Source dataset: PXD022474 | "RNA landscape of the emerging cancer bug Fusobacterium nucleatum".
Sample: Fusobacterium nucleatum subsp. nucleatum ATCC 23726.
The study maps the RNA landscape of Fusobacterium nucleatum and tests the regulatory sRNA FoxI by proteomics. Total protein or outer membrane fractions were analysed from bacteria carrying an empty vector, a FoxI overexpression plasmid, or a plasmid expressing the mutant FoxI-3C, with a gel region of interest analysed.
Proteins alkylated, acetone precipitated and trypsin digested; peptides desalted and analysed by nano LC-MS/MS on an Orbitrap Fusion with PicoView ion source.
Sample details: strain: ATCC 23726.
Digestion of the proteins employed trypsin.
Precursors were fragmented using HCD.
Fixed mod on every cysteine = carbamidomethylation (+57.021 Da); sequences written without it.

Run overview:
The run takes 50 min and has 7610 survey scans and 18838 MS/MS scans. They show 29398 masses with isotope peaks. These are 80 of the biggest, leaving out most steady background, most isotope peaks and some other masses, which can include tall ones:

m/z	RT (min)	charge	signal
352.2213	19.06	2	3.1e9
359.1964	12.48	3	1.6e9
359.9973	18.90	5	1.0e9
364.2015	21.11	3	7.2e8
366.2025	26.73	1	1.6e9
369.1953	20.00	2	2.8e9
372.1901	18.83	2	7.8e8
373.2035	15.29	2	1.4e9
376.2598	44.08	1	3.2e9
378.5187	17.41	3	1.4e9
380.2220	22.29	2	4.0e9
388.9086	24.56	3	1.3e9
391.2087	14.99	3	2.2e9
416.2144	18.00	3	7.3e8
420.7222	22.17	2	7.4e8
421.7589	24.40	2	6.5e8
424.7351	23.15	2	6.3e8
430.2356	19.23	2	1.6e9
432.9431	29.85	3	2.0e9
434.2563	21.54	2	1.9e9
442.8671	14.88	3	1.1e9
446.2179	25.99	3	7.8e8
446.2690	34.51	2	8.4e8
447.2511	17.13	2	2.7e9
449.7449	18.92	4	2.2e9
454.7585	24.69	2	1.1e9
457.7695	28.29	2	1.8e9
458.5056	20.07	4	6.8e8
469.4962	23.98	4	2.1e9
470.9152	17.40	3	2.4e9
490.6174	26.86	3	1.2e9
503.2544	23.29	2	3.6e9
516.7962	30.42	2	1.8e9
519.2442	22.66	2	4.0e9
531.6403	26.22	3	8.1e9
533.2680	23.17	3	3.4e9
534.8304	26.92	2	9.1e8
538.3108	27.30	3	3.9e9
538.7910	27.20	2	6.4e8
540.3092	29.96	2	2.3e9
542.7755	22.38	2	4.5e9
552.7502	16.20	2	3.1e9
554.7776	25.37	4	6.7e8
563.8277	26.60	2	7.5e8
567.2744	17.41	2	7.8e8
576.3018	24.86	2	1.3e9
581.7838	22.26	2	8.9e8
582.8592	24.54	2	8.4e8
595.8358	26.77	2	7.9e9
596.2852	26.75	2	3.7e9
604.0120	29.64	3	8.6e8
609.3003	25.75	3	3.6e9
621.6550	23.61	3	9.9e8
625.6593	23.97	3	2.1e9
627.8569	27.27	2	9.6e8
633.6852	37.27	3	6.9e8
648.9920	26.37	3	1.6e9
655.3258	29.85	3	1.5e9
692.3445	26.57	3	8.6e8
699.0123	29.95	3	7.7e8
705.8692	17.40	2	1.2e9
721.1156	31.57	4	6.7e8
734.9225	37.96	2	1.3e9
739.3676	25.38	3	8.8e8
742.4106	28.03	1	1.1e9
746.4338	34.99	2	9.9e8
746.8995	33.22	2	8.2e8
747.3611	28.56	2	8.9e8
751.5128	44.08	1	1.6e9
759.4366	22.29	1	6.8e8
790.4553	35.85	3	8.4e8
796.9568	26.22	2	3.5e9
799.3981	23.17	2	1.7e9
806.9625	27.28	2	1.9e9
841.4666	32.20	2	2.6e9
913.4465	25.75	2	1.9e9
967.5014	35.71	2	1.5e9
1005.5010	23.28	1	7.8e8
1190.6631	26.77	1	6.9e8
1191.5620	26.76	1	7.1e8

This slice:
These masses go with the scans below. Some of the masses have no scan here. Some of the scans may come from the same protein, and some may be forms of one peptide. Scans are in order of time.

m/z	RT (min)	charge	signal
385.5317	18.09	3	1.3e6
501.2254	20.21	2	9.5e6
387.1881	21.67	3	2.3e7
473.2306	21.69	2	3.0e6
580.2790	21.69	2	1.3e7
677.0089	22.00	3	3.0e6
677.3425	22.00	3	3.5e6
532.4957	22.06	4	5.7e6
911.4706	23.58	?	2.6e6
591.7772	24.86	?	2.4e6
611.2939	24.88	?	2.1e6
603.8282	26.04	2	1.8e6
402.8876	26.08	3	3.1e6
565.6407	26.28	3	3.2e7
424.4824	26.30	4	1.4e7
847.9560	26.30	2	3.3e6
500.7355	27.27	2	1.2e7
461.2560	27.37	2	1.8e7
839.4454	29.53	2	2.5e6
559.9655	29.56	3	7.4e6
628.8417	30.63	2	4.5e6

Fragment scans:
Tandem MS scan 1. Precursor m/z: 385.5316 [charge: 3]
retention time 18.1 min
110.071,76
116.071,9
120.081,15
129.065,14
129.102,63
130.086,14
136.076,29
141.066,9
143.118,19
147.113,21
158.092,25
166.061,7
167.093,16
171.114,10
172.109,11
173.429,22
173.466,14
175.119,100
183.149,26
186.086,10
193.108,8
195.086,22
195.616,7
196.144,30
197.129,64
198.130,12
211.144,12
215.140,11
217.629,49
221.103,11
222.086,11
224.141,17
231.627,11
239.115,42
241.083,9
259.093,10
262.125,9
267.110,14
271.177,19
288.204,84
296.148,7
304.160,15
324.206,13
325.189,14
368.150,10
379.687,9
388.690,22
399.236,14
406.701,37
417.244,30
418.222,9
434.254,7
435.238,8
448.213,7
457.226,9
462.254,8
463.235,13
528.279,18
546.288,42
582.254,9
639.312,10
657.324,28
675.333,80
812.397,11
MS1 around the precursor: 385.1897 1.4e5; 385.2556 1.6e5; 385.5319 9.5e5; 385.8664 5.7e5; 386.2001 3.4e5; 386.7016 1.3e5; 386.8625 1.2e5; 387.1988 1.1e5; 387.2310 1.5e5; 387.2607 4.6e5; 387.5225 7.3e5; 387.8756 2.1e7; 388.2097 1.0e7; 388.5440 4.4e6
What each peak is:
y1 +R 175.119
y2 +I 288.204
y3 +E 417.244
y4 +E 546.288
y5 +E 675.333
y6 +H 812.397
y6++ 406.701
y7++ +T 457.226
y1-NH3 158.092
y2-NH3 271.177
y3-H2O 399.236
y4-H2O 528.279
y5-H2O 657.324
y7-H2O++ 448.213
b2-H2O 224.141
b3-H2O 325.189
b4-H2O 462.254
b4-NH3 463.235
b4-H2O++ 231.627
b5-H2O++ 296.148
int(LT-H2O) 197.129
int(LT) 215.140
int(TH-H2O) 221.103
int(TH) 239.115
int(EE-H2O) 241.083
int(EE) 259.093
int(HE) 267.110
immonium H 110.071
int(LT-H2O) iso1 198.130
Candidate: QLTHEEEIR [confident, 99%]
Protein: Tyrosine--tRNA ligase (tyrS, Q8RH57)

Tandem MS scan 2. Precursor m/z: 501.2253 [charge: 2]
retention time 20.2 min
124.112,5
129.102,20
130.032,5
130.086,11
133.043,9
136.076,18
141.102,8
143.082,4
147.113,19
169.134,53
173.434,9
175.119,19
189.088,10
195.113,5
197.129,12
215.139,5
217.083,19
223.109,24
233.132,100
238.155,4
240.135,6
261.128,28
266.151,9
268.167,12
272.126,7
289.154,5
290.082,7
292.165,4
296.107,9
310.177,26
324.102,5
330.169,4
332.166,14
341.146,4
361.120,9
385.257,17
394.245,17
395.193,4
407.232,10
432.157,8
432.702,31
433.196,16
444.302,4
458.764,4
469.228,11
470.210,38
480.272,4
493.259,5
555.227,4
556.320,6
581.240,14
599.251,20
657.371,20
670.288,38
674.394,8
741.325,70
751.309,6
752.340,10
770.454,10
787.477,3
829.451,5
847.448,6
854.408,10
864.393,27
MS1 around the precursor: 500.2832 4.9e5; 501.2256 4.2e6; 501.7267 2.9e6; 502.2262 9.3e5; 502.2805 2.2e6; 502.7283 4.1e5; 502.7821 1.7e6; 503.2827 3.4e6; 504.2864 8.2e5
What each peak is:
y1 +K 147.113
y2 +Y 310.177
y3 +C 470.210
y4 +E 599.251
y5 +A 670.288
y6 +A 741.325
y7 +L 854.408
b2 +M[Oxidation]L 261.128
b3 +A 332.166
y1-H2O 129.102
y1-NH3 130.086
y2-H2O 292.165
y4-H2O 581.240
b2-CH4SO 197.129
b3-CH4SO 268.167
a2 233.132
p-CH4SO++ 469.228
int(AA) 143.082
int(AAE) 272.126
int(EC) 290.082
int(CY-CO) 296.107
int(CY) 324.102
int(AEC) 361.120
int(AAEC) 432.157
immonium C(cam) 133.043
immonium Y 136.076
Candidate: M[Oxidation]LAAECYK [confident, 99%]
Protein: Tyrosine--tRNA ligase (tyrS, Q8RH57)

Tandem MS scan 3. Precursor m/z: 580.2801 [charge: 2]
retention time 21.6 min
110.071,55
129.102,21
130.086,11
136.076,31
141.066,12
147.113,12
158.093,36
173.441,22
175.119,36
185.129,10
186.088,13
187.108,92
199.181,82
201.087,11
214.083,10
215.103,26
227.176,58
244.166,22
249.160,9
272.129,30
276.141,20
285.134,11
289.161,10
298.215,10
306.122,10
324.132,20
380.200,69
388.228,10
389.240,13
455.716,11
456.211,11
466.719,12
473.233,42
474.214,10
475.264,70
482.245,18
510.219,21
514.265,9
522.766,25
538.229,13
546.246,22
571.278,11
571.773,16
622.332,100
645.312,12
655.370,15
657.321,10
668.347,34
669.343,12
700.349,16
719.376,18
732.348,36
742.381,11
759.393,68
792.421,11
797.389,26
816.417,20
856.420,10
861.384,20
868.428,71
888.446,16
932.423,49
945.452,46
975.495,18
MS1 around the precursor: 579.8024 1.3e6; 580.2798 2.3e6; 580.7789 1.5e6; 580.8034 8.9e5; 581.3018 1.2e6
What each peak is:
y1 +R 175.119
y2 +N 289.161
y3 +V 388.228
y4 +S 475.264
y5 +F 622.332
y6 +H 759.393
y6++ 380.200
y7 +E 888.446
y8 +G 945.452
y8++ 473.233
y9++ +V 522.766
b2 +DV 215.103
b3 +G 272.129
b5 +EH 538.229
y1-NH3 158.093
a2 187.108
p-H2O++ 571.278
p-NH3++ 571.773
int(HF) 285.134
int(GEH-H2O) 306.122
int(GEH) 324.132
immonium H 110.071
Candidate: DVGEHFSVNR [confident, 99%]
Protein: Tyrosine--tRNA ligase (tyrS, Q8RH57)

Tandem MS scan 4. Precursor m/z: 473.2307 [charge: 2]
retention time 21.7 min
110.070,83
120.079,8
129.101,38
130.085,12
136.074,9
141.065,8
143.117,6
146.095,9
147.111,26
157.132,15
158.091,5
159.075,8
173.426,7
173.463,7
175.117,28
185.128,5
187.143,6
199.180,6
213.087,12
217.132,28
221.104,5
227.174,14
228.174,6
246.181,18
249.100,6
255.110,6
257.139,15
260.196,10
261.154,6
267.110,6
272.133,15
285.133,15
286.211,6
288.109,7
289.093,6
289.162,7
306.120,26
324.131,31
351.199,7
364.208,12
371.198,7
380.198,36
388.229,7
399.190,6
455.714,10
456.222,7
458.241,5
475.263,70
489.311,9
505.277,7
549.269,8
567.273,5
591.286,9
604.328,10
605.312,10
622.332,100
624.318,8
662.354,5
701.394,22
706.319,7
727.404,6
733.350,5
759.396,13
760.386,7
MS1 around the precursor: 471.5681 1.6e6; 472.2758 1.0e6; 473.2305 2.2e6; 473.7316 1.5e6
Compared with scan 3, the neutral mass is about 214.10 Da lighter. The two peak together, so the shorter may have broken off the longer in the ion source. Recurring here: scan 3's y1, y2, y3, y4, y5, y6 and y6++. Moved by the same mass: scan 3's b5 to 324.131 (b3 here).
What each peak is:
y1 +R 175.117
y2 +N 289.162
y3 +V 388.229
y4 +S 475.263
y5 +F 622.332
y6 +H 759.396
y6++ 380.198
b3 +GEH 324.131
y1-NH3 158.091
y2-NH3 272.133
y3-NH3 371.198
y4-NH3 458.241
y5-H2O 604.328
y5-NH3 605.312
b3-H2O 306.120
a2 159.075
int(EH-H2O) 249.100
int(HF-CO) 257.139
int(EH) 267.110
int(HF) 285.133
immonium H 110.070
immonium F 120.079
Candidate: GEHFSVNR [confident, 99%]
Protein: Tyrosine--tRNA ligase (tyrS, Q8RH57)

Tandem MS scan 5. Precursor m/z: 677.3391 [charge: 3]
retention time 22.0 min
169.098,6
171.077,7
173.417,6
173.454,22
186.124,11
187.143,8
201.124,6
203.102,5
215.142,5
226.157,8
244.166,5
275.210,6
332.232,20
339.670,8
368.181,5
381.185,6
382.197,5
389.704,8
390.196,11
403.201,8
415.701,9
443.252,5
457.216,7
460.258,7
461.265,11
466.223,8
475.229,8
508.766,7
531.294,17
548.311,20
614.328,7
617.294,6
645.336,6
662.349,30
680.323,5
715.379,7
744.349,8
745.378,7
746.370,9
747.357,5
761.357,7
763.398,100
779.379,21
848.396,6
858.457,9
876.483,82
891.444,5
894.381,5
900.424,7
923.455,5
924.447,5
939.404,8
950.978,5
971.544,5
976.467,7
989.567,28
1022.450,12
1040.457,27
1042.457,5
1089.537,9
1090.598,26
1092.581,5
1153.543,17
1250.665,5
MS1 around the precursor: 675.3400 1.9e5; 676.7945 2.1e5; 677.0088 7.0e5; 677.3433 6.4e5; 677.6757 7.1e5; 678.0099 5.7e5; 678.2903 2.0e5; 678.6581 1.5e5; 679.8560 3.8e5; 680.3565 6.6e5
What each peak is:
y2 +KK 275.210
y3 +G 332.232
y4 +E 461.265
y5 +S 548.311
y6 +N 662.349
y7 +T 763.398
y7++ 382.197
y8 +L 876.483
y9 +L 989.567
y10 +T 1090.598
y11 +C 1250.665
y17++ 950.978
b2 +KP 226.157
b4 +AY 460.258
b5 +A 531.294
b6++ +M[Oxidation] 339.670
b7 +T 779.379
b7++ 390.196
b8 +C 939.404
b9 +T 1040.457
b10 +L 1153.543
y7-H2O 745.378
y7-NH3 746.370
y9-H2O 971.544
b6-CH4SO 614.328
b7-CH4SO 715.379
b7-H2O 761.357
b7-H2O++ 381.185
b9-H2O 1022.450
b10-CH4SO 1089.537
int(PA) 169.098
int(GK) 186.124
int(TL-CO) 187.143
int(TL) 215.142
int(PAYA) 403.201
Candidate: KPAYAM[Oxidation]TCTLLTNSEGKK as its M+1 isotope [fairly confident, 90%]
Protein: Tyrosine--tRNA ligase (tyrS, Q8RH57)

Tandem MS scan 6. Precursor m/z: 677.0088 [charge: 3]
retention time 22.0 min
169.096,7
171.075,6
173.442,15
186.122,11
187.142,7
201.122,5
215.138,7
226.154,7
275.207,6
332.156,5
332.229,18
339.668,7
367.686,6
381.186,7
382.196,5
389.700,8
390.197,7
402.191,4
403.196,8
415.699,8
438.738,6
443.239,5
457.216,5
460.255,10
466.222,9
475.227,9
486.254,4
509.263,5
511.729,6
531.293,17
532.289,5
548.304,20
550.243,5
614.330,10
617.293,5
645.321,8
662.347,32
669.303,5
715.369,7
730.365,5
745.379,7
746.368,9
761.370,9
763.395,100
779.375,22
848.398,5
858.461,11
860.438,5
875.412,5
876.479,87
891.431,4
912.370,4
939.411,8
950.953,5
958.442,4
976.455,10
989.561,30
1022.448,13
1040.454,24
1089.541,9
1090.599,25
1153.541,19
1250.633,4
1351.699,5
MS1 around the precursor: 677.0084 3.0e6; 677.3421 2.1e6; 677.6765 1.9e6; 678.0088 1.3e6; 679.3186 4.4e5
What each peak is:
y2 +KK 275.207
y3 +G 332.229
y5 +SE 548.304
y6 +N 662.347
y7 +T 763.395
y8 +L 876.479
y8++ 438.738
y9 +L 989.561
y11 +CT 1250.633
y12 +T 1351.699
y17++ 950.953
b2 +KP 226.154
b4 +AY 460.255
b5 +A 531.293
b6++ +M[Oxidation] 339.668
b7 +T 779.375
b8 +C 939.411
b9 +T 1040.454
b10 +L 1153.541
y6-NH3 645.321
y7-H2O 745.379
y7-NH3 746.368
y8-H2O 858.461
b6-CH4SO 614.330
b7-H2O 761.370
b7-H2O++ 381.186
b8-CH4SO 875.412
b9-CH4SO 976.455
b9-H2O 1022.448
b9-H2O++ 511.729
b10-CH4SO 1089.541
int(PA) 169.096
int(GK) 186.122
int(TL-CO) 187.142
int(TL) 215.138
int(PAYA) 403.196
Candidate: KPAYAM[Oxidation]TCTLLTNSEGKK [confident, 99%]
Protein: Tyrosine--tRNA ligase (tyrS, Q8RH57)

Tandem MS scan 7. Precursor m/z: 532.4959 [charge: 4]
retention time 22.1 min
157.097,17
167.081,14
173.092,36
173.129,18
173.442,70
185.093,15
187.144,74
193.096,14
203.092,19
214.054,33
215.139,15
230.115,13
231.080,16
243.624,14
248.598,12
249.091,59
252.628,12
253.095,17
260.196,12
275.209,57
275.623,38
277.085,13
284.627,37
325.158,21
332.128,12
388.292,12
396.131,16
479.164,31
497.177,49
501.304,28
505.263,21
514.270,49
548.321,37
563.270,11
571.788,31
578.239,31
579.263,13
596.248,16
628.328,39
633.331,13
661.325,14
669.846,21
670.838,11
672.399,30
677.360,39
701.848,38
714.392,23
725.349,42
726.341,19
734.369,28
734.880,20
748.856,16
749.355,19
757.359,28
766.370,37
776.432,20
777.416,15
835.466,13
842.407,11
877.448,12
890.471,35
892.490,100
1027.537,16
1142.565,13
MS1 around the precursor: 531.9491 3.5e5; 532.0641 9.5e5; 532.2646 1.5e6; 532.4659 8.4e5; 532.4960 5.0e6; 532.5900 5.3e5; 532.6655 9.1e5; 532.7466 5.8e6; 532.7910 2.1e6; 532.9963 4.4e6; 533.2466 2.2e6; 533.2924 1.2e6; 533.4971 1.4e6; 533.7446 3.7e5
What each peak is:
y2 +KK 275.209
y3 +I 388.292
y4 +C 548.321
y5 +E 677.360
y6 +V 776.432
y7 +N 890.471
y8 +H 1027.537
y8++ 514.270
y9 +D 1142.565
y9++ 571.788
y10++ +I 628.328
y11++ +M[Oxidation] 701.848
y12++ +E 766.370
b3 +TMM[Dioxidation] 396.131
b4 +T 497.177
b5 +V 596.248
y8-H2O++ 505.263
y9-NH3++ 563.270
y11-CH4SO++ 669.846
y12-CH4SO++ 734.369
y12-H2O++ 757.359
b4-H2O 479.164
b5-H2O 578.239
Candidate: TMM[Dioxidation]TVEM[Oxidation]IDHNVECIKK [leaning, 75%]; alternatively TM[Dioxidation]MTVEM[Oxidation]IDHNVECIKK [doubtful, 10%]
These differ only in where the modification sits.
Protein: Tyrosine--tRNA ligase (tyrS, Q8RH57)

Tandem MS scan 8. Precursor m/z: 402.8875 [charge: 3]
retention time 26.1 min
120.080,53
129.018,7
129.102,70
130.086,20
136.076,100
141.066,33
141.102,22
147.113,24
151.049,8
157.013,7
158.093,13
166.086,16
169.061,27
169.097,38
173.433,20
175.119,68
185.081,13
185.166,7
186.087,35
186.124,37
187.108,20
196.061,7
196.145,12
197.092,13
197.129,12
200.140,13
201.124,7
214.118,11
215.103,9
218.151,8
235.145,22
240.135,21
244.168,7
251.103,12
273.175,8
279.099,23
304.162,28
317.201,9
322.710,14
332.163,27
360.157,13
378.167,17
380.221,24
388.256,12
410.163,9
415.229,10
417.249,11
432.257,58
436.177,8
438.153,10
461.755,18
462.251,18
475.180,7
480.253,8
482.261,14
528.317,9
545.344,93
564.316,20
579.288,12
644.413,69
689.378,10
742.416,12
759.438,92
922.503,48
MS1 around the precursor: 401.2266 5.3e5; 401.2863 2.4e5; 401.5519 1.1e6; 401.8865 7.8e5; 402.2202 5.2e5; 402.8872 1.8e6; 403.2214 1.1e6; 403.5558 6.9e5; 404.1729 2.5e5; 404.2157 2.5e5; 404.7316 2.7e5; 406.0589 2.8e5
What each peak is:
y1 +R 175.119
y2 +E 304.162
y3 +K 432.257
y4 +L 545.344
y4++ 273.175
y5 +V 644.413
y5++ 322.710
y6 +D 759.438
y6++ 380.221
y7 +Y 922.503
y7++ 461.755
b2 +AN 186.087
y3-NH3 415.229
y4-NH3 528.317
y6-NH3 742.416
b2-NH3 169.061
a2 158.093
int(NV-CO) 186.124
int(DV-CO) 187.108
int(NV) 214.118
int(DV) 215.103
int(YD-CO) 251.103
int(YD) 279.099
int(VYD) 378.167
immonium Y 136.076
Candidate: ANVYDVLKER [confident, 99%]
Protein: Tyrosine--tRNA ligase (tyrS, Q8RH57)

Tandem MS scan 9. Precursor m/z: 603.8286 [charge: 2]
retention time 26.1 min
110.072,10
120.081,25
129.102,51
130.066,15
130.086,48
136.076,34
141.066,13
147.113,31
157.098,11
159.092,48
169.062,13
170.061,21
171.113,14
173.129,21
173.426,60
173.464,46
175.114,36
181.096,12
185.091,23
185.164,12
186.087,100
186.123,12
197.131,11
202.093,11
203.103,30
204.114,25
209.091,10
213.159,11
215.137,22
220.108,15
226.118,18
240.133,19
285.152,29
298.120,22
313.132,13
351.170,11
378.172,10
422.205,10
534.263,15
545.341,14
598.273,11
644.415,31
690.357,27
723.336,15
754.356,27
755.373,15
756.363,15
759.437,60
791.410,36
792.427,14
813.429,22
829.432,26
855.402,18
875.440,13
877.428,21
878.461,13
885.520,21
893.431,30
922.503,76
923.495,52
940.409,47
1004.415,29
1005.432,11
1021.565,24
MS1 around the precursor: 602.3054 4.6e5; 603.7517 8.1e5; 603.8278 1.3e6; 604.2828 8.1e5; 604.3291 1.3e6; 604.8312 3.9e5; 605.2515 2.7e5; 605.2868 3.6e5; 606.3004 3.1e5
The same neutral mass as scan 8, in a different charge state and at about the same time. The peaks in common include that scan's b2, y4, y5, y6 and y7.
What each peak is:
y4 545.341
y5 +V 644.415
y6 +D 759.437
y7 +Y 922.503
y8 +V 1021.565
b2 +AN 186.087
b3 +V 285.152
b2-NH3 169.062
immonium Y 136.076
Candidate: ANVYDVLKER [confident, 98%]
Protein: Tyrosine--tRNA ligase (tyrS, Q8RH57)

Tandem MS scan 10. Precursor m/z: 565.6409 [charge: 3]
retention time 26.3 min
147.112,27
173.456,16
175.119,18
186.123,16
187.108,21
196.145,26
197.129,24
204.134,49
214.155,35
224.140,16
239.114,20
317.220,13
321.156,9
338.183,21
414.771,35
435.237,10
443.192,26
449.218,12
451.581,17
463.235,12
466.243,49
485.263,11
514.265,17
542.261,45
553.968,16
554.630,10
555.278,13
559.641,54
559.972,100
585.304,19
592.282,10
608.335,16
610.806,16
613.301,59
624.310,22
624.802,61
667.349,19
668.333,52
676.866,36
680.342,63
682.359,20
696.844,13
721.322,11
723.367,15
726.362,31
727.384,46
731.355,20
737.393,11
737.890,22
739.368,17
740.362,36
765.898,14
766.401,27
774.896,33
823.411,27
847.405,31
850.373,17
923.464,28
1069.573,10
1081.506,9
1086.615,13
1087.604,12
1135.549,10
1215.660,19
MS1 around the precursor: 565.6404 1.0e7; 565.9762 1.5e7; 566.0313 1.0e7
Against scan 1, the neutral mass is about 540.33 Da heavier. Moved by the same mass, divided by the ion's charge: scan 1's y4 to 1086.615 (y9 here), y5 to 1215.660 (y10 here), y6++ to 676.866 (y11++ here), y7++ to 727.384 (y12++ here).
What each peak is:
y1 +K 147.112
y2 +G 204.134
y3 +L 317.220
y7++ 414.771
y9 +EE 1086.615
y10 +E 1215.660
y10++ 608.335
y11++ +H 676.866
y11+++ 451.581
y12++ +T 727.384
y12+++ 485.263
b13++ 774.896
y2-H2O 186.123
y2-NH3 187.108
y9-NH3 1069.573
b2-H2O 224.140
b4-NH3 463.235
b5-NH3 592.282
b6-NH3 721.322
b7-NH3 850.373
b10-H2O++ 624.310
b10-NH3++ 624.802
b12-H2O++ 737.393
b12-NH3++ 737.890
b13-H2O++ 765.898
b13-NH3++ 766.401
a2 214.155
p-H2O+++ 559.641
p-NH3+++ 559.972
int(TH) 239.114
Candidate: QLTHEEEIREILGK [confident, 99%]
Protein: Tyrosine--tRNA ligase (tyrS, Q8RH57)

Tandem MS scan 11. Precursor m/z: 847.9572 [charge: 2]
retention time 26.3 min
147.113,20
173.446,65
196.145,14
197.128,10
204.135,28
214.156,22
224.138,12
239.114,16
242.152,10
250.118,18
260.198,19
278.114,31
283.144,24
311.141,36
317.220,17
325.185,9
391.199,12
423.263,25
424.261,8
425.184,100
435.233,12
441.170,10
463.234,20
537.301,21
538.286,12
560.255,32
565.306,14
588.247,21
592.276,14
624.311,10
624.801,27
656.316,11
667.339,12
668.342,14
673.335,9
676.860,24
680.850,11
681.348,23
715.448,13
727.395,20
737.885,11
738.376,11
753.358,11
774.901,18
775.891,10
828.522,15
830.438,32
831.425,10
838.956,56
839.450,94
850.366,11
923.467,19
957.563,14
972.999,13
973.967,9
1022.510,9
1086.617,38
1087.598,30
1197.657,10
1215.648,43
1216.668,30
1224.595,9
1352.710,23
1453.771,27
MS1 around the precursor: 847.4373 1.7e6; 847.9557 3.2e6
The same neutral mass as scan 10, in a different charge state and at about the same time. Recurring here: that scan's b13++, y1, y2, y3, y9, y10, y11++ and y12++.
What each peak is:
y1 +K 147.113
y2 +G 204.135
y3 +L 317.220
y6 +REI 715.448
y7 +I 828.522
y8 +E 957.563
y9 +E 1086.617
y10 +E 1215.648
y11 +H 1352.710
y11++ 676.860
y12 +T 1453.771
y12++ 727.395
b2 +QL 242.152
b13++ 774.901
y10-H2O 1197.657
y11-NH3++ 668.342
b2-H2O 224.138
b3-H2O 325.185
b4-NH3 463.234
b5-NH3 592.276
b7-NH3 850.366
b7-H2O++ 425.184
b10-H2O++ 624.311
b10-NH3++ 624.801
b11-H2O++ 680.850
b11-NH3++ 681.348
b12-NH3++ 737.885
a2 214.156
p-H2O++ 838.956
p-NH3++ 839.450
int(TH) 239.114
Candidate: QLTHEEEIREILGK [confident, 99%]
Protein: Tyrosine--tRNA ligase (tyrS, Q8RH57)

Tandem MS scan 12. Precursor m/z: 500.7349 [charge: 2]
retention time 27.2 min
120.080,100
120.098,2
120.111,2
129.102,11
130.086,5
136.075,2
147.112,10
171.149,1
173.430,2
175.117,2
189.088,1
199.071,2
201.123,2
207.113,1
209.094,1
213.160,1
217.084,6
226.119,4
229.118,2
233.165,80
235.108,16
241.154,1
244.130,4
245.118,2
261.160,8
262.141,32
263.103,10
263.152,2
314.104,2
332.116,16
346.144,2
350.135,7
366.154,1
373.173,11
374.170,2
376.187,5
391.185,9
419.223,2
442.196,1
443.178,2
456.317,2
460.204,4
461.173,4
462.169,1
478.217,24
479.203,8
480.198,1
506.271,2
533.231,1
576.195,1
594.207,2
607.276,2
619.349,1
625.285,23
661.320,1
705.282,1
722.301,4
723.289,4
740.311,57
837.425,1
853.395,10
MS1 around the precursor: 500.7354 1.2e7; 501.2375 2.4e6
What each peak is:
y1 +K 147.112
y2 +D 262.141
y3 +E 391.185
y4 +S 478.217
y5 +F 625.285
y6 +D 740.311
y7 +I 853.395
b2 +FI 261.160
b3 +D 376.187
y1-H2O 129.102
y1-NH3 130.086
y2-H2O 244.130
y3-H2O 373.173
y4-H2O 460.204
y5-H2O 607.276
y6-H2O 722.301
y6-NH3 723.289
a2 233.165
int(SE-CO) 189.088
int(SE-H2O) 199.071
int(ID-CO) 201.123
int(FS-CO) 207.113
int(SE) 217.084
int(ID) 229.118
int(FS) 235.108
int(DF) 263.103
int(DFS) 350.135
immonium F 120.080
Candidate: FIDFSEDK [confident, 99%]
Protein: Tyrosine--tRNA ligase (tyrS, Q8RH57)

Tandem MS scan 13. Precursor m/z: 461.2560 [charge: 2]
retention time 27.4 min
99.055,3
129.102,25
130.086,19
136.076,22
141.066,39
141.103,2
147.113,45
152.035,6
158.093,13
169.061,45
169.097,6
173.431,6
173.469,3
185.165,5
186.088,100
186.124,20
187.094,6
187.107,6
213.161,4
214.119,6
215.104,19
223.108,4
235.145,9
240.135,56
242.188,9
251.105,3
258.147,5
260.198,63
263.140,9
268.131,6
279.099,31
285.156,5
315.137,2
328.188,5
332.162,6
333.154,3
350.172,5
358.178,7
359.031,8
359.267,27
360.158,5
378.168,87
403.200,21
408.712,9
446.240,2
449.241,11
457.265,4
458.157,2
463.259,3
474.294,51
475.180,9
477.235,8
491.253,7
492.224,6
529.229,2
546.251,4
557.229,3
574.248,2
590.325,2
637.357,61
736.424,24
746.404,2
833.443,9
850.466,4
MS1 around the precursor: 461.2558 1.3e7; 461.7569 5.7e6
Against scan 8, the neutral mass is about 285.14 Da lighter. Shared peaks include scan 8's b2. Moved by the same mass: scan 8's y3 to 147.113 (y1 here), y4 to 260.198 (y2 here), y5 to 359.267 (y3 here), y6 to 474.294 (y4 here), y7 to 637.357 (y5 here).
What each peak is:
y1 +K 147.113
y2 +L 260.198
y3 +V 359.267
y4 +D 474.294
y5 +Y 637.357
y6 +V 736.424
y7 +N 850.466
b2 +AN 186.088
b3 +V 285.156
y1-H2O 129.102
y1-NH3 130.086
y2-H2O 242.188
y4-NH3 457.265
y7-NH3 833.443
b2-NH3 169.061
b3-NH3 268.131
a2 158.093
int(VL-CO) 185.165
int(NV-CO) 186.124
int(DV-CO) 187.107
int(VL) 213.161
int(NV) 214.119
int(DV) 215.104
int(VY-CO) 235.145
int(YD-CO) 251.105
int(VY) 263.140
int(YD) 279.099
int(DVL) 328.188
int(VYD) 378.168
int(VYDV) 477.235
int(YDVL) 491.253
immonium Y 136.076
b2 iso1 187.094
Candidate: ANVYDVLK [confident, 99%]
Protein: Tyrosine--tRNA ligase (tyrS, Q8RH57)

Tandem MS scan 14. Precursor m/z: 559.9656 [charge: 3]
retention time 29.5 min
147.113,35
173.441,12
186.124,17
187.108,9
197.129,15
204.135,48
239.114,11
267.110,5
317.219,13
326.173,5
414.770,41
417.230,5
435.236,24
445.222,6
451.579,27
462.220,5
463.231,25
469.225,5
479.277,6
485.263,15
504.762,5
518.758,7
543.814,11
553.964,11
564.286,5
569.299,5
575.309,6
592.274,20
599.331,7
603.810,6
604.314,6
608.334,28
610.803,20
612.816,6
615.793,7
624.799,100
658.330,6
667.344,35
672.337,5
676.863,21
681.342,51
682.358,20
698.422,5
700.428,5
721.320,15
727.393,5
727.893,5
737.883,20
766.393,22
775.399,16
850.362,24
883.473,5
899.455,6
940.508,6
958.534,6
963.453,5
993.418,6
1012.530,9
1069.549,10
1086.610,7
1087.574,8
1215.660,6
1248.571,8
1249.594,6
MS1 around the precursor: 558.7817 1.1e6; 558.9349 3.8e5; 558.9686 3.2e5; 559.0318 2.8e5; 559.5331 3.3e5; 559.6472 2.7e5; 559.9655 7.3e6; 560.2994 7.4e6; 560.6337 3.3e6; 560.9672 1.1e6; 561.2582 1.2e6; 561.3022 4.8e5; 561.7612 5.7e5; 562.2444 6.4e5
Against scan 11, this peptide measures about 17.02 Da lighter. Recurring here: scan 11's y1, y2, y3, y9, y10, y11++ and y12++. Shifted by that mass, divided by the ion's charge: that scan's b13++ to 766.393.
What each peak is:
y1 +K 147.113
y2 +G 204.135
y3 +L 317.219
y7++ 414.770
y9 +EE 1086.610
y9++ 543.814
y10 +E 1215.660
y10++ 608.334
y11++ +H 676.863
y11+++ 451.579
y12++ +T 727.393
y12+++ 485.263
b3 +[Gln->pyro-Glu]-QLT 326.173
b4 +H 463.231
b5 +E 592.274
b6 +E 721.320
b7 +E 850.362
b8 +I 963.453
b10++ +RE 624.799
b11++ +I 681.342
b12++ +L 737.883
b13++ +G 766.393
y2-H2O 186.124
y2-NH3 187.108
y6-NH3 698.422
y10-H2O++ 599.331
b4-H2O 445.222
b10-H2O++ 615.793
b11-H2O++ 672.337
a2 197.129
a4 435.236
p-H2O+++ 553.964
int(TH) 239.114
int(HE) 267.110
y12++ iso1 727.893
Candidate: [Gln->pyro-Glu]-QLTHEEEIREILGK [confident, 99%]
Protein: Tyrosine--tRNA ligase (tyrS, Q8RH57)

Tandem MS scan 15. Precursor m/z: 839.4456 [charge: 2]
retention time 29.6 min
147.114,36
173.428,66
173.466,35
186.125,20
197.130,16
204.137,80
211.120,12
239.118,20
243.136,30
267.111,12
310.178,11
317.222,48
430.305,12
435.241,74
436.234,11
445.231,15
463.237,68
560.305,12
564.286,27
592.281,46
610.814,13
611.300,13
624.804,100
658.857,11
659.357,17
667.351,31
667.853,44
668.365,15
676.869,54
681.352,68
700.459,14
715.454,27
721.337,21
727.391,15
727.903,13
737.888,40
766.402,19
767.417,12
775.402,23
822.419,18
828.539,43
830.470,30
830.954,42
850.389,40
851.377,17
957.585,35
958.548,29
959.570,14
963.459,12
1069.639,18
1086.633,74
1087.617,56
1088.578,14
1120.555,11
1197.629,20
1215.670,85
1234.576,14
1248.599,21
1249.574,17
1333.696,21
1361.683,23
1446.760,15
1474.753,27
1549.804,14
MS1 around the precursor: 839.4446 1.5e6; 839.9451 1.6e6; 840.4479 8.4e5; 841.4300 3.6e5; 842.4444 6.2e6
Same neutral mass as scan 14, at another charge and at about the same time. Shared peaks include scan 14's b13++, y1, y2, y3, y9, y10, y11++ and y12++.
What each peak is:
y1 +K 147.114
y2 +G 204.137
y3 +L 317.222
y4 +I 430.305
y6 +RE 715.454
y7 +I 828.539
y8 +E 957.585
y9 +E 1086.633
y10 +E 1215.670
y11++ +H 676.869
y12++ +T 727.391
b4 463.237
b5 +E 592.281
b8 +EEI 963.459
b10 +RE 1248.599
b10++ 624.804
b11 +I 1361.683
b11++ 681.352
b12++ +L 737.888
b13++ +G 766.402
y2-H2O 186.125
a2 197.130
a4 435.241
a5 564.286
a11 1333.696
int(TH-CO) 211.120
int(TH) 239.118
int(EI) 243.136
int(HE) 267.111
Candidate: [Gln->pyro-Glu]-QLTHEEEIREILGK [confident, 99%]
Protein: Tyrosine--tRNA ligase (tyrS, Q8RH57)

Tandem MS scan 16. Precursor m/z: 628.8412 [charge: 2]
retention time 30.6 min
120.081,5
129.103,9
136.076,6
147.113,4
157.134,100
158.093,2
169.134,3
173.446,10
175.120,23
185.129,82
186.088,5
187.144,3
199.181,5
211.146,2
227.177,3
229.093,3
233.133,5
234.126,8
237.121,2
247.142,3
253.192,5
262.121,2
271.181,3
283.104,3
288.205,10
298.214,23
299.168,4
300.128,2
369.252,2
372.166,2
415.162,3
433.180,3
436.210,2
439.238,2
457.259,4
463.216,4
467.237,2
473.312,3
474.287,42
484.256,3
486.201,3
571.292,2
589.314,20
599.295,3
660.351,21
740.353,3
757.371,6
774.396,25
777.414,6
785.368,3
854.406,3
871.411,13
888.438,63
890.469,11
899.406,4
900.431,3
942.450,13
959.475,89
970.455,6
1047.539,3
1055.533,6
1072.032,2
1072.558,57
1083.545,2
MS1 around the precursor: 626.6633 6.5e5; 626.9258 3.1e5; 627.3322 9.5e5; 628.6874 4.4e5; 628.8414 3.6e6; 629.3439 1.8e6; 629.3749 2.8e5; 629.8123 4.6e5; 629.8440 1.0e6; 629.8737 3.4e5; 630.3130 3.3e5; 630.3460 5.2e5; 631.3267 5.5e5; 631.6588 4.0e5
What each peak is:
y1 +R 175.120
y2 +L 288.205
y3 +W 474.287
y4 +D 589.314
y5 +A 660.351
y6 +N 774.396
y7 +N 888.438
y8 +A 959.475
y9 +L 1072.558
b2 +AI 185.129
b3 +L 298.214
b4 +A 369.252
y1-NH3 158.093
y2-NH3 271.181
y3-NH3 457.259
y6-NH3 757.371
y7-NH3 871.411
y7-NH3++ 436.210
y8-NH3 942.450
y9-NH3 1055.533
a2 157.134
int(AN) 186.088
int(IL-CO) 199.181
int(IL) 227.177
int(NN) 229.093
int(NNAD) 415.162
Candidate: AILANNADWLR [confident, 99%]
Protein: Tyrosine--tRNA ligase (tyrS, Q8RH57)

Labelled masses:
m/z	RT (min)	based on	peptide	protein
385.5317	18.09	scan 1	QLTHEEEIR	tyrS
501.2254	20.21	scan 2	M[Oxidation]LAAECYK	tyrS
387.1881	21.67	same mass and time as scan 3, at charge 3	DVGEHFSVNR	tyrS
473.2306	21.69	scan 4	GEHFSVNR	tyrS
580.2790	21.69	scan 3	DVGEHFSVNR	tyrS
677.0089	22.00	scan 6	KPAYAM[Oxidation]TCTLLTNSEGKK	tyrS
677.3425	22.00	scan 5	KPAYAM[Oxidation]TCTLLTNSEGKK as its M+1 isotope	tyrS
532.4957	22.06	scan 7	TMM[Dioxidation]TVEM[Oxidation]IDHNVECIKK (site uncertain)	tyrS
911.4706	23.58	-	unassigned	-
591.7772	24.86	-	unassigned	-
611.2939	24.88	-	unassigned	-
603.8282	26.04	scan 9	ANVYDVLKER	tyrS
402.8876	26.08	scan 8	ANVYDVLKER	tyrS
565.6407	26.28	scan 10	QLTHEEEIREILGK	tyrS
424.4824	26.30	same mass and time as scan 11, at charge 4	QLTHEEEIREILGK	tyrS
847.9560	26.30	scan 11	QLTHEEEIREILGK	tyrS
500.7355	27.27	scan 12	FIDFSEDK	tyrS
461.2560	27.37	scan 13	ANVYDVLK	tyrS
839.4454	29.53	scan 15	[Gln->pyro-Glu]-QLTHEEEIREILGK	tyrS
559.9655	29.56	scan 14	[Gln->pyro-Glu]-QLTHEEEIREILGK	tyrS
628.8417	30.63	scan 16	AILANNADWLR	tyrS

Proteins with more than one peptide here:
- Scans 1, 2, 3, 4, 5, 6, 7, 8, 9, 10, 11, 12, 13, 14, 15 and 16: 11 peptides of Tyrosine--tRNA ligase (tyrS, Q8RH57). These scans cover residues 6-15, 20-33, 92-108, 113-131, 141-158 and 215-232 of its 406 residues.